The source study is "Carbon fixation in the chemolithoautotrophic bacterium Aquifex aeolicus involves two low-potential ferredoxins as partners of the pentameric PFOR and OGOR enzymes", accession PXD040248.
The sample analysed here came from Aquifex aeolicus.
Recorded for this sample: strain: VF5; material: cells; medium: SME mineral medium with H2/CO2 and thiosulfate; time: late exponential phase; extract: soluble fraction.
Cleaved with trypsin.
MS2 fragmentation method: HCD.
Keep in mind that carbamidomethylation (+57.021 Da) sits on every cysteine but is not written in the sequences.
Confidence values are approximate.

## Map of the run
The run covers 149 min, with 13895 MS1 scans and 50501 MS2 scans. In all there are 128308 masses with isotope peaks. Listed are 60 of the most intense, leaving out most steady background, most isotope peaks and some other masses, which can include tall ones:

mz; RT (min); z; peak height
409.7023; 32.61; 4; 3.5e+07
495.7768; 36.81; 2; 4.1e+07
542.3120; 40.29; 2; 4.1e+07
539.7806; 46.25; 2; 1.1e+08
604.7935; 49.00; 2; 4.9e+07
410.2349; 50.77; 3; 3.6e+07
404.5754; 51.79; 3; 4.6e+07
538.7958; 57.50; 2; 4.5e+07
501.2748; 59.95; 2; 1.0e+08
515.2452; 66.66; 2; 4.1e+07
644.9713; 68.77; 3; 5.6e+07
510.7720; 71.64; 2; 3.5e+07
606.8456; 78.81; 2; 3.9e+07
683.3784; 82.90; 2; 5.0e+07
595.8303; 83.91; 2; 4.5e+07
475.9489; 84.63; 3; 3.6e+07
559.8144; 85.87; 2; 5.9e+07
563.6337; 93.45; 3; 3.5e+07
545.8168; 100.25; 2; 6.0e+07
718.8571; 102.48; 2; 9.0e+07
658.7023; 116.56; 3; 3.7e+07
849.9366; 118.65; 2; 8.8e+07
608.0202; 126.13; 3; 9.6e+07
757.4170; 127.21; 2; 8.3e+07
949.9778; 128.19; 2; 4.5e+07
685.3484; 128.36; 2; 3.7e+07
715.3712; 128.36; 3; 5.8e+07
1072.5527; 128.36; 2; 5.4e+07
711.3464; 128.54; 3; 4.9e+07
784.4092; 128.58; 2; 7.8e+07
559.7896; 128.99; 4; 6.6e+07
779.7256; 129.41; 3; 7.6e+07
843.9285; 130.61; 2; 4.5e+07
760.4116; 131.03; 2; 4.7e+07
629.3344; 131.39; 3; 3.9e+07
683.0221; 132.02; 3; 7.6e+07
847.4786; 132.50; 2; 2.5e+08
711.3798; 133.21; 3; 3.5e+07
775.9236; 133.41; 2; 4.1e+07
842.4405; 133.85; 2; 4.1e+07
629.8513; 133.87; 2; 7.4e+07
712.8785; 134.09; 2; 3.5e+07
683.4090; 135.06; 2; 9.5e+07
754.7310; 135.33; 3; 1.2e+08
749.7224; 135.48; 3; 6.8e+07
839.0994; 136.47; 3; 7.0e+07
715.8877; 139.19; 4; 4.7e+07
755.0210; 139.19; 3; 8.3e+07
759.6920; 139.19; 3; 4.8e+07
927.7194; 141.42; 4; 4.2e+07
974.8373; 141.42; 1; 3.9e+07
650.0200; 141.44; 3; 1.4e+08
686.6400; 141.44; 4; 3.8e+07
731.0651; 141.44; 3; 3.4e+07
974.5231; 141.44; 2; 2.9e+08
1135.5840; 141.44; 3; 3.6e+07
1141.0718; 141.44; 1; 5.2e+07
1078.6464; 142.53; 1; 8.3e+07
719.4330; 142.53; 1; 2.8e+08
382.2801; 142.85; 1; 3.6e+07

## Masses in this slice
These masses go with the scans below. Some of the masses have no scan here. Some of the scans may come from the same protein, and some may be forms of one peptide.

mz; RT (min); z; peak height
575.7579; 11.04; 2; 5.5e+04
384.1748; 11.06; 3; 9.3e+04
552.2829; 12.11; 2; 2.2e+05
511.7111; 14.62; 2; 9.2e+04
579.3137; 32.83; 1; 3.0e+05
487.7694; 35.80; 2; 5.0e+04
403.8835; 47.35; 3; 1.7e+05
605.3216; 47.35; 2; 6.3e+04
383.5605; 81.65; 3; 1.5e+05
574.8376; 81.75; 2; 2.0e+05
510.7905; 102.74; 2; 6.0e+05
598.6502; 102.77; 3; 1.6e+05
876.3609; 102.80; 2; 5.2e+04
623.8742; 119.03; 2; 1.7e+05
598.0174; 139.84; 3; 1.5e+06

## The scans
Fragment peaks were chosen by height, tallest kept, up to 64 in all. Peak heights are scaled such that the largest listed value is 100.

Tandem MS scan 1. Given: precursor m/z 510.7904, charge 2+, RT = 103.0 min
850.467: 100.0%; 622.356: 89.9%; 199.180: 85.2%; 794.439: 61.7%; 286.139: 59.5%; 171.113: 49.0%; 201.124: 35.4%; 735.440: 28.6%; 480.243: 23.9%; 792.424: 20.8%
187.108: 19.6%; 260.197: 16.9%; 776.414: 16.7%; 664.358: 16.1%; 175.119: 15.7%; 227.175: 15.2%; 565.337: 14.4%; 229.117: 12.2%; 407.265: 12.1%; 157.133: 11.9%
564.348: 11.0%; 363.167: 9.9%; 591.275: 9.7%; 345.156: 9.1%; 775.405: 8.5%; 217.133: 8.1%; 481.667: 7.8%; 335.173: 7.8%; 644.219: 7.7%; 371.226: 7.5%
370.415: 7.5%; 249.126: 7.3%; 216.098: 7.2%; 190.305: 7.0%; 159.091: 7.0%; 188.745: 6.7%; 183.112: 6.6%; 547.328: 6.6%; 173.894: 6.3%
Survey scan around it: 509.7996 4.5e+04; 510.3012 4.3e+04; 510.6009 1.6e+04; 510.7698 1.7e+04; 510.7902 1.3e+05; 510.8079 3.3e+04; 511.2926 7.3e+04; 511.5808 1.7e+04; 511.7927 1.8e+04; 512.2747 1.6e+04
Matches:
* GIDIGGTFIK: 99%
Source protein: Transcriptional regulator (NagC/XylR family) (xylR, O67468)
Annotated peaks:
171.113 → b2
201.124 → int. ID-CO
216.098 → int. GGT
229.117 → int. ID
260.197 → y2
286.139 → b3
363.167 → int. GGTF
407.265 → y3
547.328 → y5-H2O
565.337 → y5
622.356 → y6
735.440 → y7
850.467 → y8

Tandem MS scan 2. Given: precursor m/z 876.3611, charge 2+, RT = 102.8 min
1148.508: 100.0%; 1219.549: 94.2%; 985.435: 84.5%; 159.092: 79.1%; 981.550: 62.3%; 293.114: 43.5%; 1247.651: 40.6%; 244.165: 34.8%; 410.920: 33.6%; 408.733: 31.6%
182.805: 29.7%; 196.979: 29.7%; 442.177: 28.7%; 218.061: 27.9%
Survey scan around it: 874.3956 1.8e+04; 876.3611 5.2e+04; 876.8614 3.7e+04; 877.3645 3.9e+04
Matches:
* GCWEAYCSSYAIER: 90%
Source protein: Transcriptional regulator (NagC/XylR family) (xylR, O67468)
Annotated peaks:
159.092 → Imm-W
218.061 → b2
985.435 → y8
1148.508 → y9
1219.549 → y10

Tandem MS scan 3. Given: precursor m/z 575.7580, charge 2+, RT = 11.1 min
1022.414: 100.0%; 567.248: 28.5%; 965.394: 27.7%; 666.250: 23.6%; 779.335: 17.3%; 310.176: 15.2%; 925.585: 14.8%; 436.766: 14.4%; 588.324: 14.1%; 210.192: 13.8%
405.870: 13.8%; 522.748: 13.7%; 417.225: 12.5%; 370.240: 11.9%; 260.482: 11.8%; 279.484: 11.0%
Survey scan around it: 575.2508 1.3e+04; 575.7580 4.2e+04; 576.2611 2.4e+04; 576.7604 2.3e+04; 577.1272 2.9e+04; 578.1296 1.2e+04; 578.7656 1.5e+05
Matches:
* KGGELCNCGR: 90%
Source protein: Transcriptional regulator (NagC/XylR family) (xylR, O67468)
Annotated peaks:
567.248 → p-NH3 2+
666.250 → y5
779.335 → y6
965.394 → y8
1022.414 → y9

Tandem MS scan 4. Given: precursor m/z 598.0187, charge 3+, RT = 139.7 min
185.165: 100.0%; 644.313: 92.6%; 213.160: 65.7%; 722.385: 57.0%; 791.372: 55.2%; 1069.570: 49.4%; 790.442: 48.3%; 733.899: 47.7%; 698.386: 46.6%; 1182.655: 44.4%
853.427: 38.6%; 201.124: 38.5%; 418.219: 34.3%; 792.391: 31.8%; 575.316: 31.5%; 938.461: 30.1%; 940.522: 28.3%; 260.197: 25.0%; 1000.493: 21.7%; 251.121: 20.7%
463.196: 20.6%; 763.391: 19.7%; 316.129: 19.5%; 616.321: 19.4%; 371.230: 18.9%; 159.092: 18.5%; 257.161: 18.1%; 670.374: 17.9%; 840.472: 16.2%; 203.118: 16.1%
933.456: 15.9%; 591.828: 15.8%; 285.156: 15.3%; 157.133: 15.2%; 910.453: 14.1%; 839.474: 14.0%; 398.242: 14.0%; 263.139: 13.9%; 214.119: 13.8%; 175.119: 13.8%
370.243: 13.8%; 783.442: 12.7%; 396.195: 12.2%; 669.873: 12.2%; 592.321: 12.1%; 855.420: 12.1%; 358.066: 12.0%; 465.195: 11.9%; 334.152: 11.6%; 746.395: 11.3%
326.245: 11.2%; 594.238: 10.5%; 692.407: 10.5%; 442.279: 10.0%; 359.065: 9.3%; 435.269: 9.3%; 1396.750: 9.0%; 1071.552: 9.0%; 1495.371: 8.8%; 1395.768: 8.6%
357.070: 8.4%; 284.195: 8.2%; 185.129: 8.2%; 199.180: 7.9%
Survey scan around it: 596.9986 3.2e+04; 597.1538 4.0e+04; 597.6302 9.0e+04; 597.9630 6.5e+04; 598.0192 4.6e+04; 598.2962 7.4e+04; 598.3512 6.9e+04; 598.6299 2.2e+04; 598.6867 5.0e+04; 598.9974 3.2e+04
Matches:
* IVLAGGVIETFKEFLR: 99%
Source protein: Transcriptional regulator (NagC/XylR family) (xylR, O67468)
Annotated peaks:
175.119 → y1
185.165 → a2
213.160 → b2
214.119 → int. GGV
284.195 → int. VLA
285.156 → int. AGGV
326.245 → b3
435.269 → y3
591.828 → y9 2+
669.873 → y11 2+
670.374 → b13-H2O 2+
692.407 → y5
698.386 → y12 2+
733.899 → y13 2+
790.442 → y14 2+
839.474 → y6
940.522 → y7
1069.570 → y8
1182.655 → y9
1395.768 → y12

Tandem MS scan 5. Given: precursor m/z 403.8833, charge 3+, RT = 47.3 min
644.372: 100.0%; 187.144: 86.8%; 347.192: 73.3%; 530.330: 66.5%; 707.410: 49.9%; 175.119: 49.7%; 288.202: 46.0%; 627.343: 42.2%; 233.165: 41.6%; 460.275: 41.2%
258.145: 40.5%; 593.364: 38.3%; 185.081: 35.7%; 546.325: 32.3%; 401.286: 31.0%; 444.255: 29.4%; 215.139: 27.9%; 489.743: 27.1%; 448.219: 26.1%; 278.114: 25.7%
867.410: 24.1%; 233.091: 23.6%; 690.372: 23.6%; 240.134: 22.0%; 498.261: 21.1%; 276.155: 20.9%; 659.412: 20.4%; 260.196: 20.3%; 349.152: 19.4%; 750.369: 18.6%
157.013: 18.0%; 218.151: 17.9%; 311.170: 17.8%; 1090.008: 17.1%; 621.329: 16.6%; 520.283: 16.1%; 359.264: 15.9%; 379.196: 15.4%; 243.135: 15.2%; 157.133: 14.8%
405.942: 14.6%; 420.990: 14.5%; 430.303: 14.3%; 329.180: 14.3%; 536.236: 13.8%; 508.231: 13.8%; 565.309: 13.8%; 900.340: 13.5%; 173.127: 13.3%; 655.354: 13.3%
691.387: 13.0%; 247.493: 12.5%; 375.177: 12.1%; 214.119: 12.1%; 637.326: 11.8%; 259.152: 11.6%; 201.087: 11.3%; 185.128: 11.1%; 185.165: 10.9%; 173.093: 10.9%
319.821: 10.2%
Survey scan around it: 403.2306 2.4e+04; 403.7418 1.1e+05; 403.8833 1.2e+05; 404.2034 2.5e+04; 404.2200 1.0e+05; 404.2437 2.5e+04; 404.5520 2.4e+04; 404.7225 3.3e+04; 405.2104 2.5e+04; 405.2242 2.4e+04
Matches:
* TLKDYEIAEK: 99%
Source protein: Transcriptional regulator (NagC/XylR family) (xylR, O67468)
Annotated peaks:
187.144 → a2
215.139 → b2
258.145 → y2-H2O
276.155 → y2
311.170 → b5 2+
329.180 → y3-H2O
347.192 → y3
460.275 → y4
489.743 → y8-NH3 2+
498.261 → y8 2+
536.236 → int. KDYE
621.329 → b5
750.369 → b6
867.410 → y7

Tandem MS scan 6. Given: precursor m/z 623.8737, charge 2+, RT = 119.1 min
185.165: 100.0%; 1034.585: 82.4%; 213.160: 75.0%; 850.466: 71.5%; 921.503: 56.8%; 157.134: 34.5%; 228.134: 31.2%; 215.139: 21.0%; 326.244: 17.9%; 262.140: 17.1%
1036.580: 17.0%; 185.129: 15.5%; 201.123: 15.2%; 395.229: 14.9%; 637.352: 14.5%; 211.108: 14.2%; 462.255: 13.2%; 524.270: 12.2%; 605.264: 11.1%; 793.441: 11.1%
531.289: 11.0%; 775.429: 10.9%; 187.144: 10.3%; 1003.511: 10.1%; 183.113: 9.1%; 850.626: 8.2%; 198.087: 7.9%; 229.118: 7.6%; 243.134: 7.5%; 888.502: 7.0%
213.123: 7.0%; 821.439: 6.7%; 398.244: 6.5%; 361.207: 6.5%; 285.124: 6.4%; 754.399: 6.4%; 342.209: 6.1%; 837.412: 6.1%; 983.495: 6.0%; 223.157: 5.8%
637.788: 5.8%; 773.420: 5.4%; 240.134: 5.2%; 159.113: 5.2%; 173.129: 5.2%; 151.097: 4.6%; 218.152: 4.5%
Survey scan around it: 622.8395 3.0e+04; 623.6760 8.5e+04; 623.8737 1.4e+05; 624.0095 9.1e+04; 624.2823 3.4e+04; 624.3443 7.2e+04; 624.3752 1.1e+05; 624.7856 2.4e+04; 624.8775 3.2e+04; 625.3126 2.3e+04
Compared with scan 4, the neutral mass is about 545.30 Da lighter. Shared peaks include that scan's b2 and b3. Shifted by that mass: scan 4's y7 to 395.229 (y3 here), y8 to 524.270 (y4 here), y9 to 637.352 (y5 here), y12 to 850.466 (y8 here).
Matches:
* IVLAGGVIETFK: 99%
Source protein: Transcriptional regulator (NagC/XylR family) (xylR, O67468)
Annotated peaks:
157.134 → int. LA-CO
185.129 → int. LA
185.165 → a2
213.160 → b2
215.139 → int. IE-CO
243.134 → int. IE
326.244 → b3
395.229 → y3
524.270 → y4
637.352 → y5
775.429 → y7-H2O
793.441 → y7
850.466 → y8
921.503 → y9
1034.585 → y10

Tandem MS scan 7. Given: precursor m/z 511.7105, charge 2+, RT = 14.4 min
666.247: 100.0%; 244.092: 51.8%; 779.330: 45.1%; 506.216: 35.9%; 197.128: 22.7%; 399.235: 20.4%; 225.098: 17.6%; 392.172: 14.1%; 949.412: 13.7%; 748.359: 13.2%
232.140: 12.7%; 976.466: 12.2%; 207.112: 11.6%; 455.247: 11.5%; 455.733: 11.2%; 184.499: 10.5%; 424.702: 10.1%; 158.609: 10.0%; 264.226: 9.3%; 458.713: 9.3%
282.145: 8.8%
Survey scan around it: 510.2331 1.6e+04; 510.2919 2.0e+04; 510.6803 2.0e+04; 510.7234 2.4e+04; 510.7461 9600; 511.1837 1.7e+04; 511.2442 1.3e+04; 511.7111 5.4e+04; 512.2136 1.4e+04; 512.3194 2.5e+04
Matches:
* GGELCNCGR: 99%
Source protein: Transcriptional regulator (NagC/XylR family) (xylR, O67468)
Annotated peaks:
232.140 → y2
244.092 → b3
392.172 → y3
506.216 → y4
666.247 → y5
779.330 → y6

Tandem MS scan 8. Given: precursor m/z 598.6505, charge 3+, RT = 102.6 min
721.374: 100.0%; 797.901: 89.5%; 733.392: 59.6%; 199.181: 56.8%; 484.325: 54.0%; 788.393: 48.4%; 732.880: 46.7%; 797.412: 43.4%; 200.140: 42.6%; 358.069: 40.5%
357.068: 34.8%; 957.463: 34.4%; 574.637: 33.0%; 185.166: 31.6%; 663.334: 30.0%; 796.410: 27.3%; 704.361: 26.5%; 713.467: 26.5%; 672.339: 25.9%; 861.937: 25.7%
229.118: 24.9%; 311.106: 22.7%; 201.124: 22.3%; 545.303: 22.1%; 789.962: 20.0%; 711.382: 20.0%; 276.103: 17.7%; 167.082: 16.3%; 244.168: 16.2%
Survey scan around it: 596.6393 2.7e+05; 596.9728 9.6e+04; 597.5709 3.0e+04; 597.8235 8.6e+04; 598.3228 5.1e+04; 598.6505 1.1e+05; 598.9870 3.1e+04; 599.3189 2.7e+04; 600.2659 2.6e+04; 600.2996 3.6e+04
Matches:
* AKEGEEEALKVVESFK via the M+1 peak: 75%
Source protein: Transcriptional regulator (NagC/XylR family) (xylR, O67468), if the peptide is right
Annotated peaks:
200.140 → b2
574.637 → y15 3+
704.361 → y12 2+
732.880 → y13 2+
788.393 → y14-H2O 2+
797.412 → y14 2+
957.463 → b9

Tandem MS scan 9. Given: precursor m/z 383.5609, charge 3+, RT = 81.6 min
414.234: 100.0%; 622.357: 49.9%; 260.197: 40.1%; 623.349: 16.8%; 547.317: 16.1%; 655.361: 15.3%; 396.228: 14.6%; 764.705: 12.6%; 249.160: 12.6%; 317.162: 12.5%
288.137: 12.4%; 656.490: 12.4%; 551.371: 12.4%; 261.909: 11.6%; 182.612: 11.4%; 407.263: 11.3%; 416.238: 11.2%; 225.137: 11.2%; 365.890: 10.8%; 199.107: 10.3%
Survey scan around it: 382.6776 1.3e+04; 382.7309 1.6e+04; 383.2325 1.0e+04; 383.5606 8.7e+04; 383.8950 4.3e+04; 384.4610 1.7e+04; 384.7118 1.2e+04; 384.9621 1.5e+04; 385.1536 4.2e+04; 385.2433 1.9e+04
Relative to scan 1, the neutral mass is about 128.09 Da heavier. The peaks in common include that scan's y2, y3 and y6. Shifted by that mass: scan 1's b3 to 414.234 (b4 here).
Matches:
* KGIDIGGTFIK: 90%
Source protein: Transcriptional regulator (NagC/XylR family) (xylR, O67468)
Annotated peaks:
199.107 → b4-NH3 2+
260.197 → y2
396.228 → b4-H2O
407.263 → y3
414.234 → b4
547.317 → y5-H2O
622.357 → y6
623.349 → b7-H2O

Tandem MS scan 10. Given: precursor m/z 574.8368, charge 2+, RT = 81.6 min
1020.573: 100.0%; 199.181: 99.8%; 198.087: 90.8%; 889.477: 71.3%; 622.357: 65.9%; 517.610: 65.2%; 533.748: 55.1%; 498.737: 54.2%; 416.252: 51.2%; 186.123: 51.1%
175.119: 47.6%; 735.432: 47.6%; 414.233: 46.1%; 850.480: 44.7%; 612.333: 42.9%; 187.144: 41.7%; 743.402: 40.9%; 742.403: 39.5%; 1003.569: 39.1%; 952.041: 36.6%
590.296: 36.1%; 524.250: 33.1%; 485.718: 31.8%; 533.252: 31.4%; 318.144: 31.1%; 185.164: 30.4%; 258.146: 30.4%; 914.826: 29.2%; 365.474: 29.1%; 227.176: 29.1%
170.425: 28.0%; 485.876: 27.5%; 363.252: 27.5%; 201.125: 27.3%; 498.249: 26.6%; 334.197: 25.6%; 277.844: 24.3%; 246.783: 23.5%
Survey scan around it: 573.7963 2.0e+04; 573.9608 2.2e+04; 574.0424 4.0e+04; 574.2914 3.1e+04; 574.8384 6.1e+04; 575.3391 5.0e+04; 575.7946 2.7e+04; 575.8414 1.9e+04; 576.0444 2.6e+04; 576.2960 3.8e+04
Compared with scan 1, this peptide measures about 128.09 Da heavier. Recurring here: scan 1's y6, y7 and y8. Shifted by that mass: scan 1's b3 to 414.233 (b4 here).
Matches:
* KGIDIGGTFIK: 99%
Source protein: Transcriptional regulator (NagC/XylR family) (xylR, O67468)
Annotated peaks:
186.123 → b2
414.233 → b4
622.357 → y6
735.432 → y7
742.403 → b8
850.480 → y8
889.477 → b9
1020.573 → y10

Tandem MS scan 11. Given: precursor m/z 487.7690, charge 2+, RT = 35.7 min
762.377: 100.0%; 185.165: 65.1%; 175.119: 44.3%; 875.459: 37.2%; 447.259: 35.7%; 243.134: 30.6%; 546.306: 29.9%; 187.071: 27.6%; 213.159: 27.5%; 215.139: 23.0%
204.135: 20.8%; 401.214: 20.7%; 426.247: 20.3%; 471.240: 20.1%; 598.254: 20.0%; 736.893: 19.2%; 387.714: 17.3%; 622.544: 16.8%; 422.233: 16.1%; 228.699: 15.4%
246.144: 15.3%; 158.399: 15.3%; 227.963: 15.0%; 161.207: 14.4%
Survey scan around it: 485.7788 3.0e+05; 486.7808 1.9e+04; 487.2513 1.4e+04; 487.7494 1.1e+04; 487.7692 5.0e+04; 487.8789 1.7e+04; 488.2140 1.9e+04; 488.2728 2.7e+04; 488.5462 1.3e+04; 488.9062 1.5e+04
Matches:
* VLWEDGKK: 60%
Source protein: Transcriptional regulator (NagC/XylR family) (xylR, O67468), if the peptide is right
Annotated peaks:
185.165 → a2
213.159 → b2
447.259 → y4
762.377 → y6
875.459 → y7

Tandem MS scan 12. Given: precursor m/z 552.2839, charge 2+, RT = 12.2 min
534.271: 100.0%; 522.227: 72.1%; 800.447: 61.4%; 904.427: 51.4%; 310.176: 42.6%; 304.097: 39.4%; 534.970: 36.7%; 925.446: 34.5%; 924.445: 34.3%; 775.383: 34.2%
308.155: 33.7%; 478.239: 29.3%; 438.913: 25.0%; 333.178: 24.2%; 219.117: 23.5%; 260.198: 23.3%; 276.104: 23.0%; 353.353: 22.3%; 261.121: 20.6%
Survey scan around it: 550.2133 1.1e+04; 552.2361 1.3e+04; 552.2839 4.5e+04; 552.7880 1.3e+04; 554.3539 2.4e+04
Matches:
* AKEGEEEALK: 80%
Source protein: Transcriptional regulator (NagC/XylR family) (xylR, O67468), if the peptide is right
Annotated peaks:
260.198 → y2
775.383 → y7
904.427 → y8

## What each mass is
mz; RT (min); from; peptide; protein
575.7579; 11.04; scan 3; KGGELCNCGR; xylR
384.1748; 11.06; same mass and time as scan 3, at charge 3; KGGELCNCGR; xylR
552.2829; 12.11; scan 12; AKEGEEEALK (uncertain); xylR, if the peptide is right
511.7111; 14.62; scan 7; GGELCNCGR; xylR
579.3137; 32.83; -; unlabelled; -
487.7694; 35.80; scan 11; VLWEDGKK (uncertain); xylR, if the peptide is right
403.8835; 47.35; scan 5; TLKDYEIAEK; xylR
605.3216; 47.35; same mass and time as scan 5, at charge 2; TLKDYEIAEK; xylR
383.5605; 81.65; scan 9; KGIDIGGTFIK; xylR
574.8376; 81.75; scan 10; KGIDIGGTFIK; xylR
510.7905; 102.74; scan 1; GIDIGGTFIK; xylR
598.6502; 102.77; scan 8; AKEGEEEALKVVESFK via the M+1 peak (uncertain); xylR, if the peptide is right
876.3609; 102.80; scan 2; GCWEAYCSSYAIER; xylR
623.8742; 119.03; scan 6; IVLAGGVIETFK; xylR
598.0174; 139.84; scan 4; IVLAGGVIETFKEFLR; xylR

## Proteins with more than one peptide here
- Scans 1, 2, 3, 4, 5, 6, 7, 9 and 10: 8 peptides of Transcriptional regulator (NagC/XylR family) (xylR, O67468). These scans cover residues 3-13, 152-161, 163-176, 185-194 and 229-244 of its 286 residues. Scans 8, 11 and 12 may belong here too.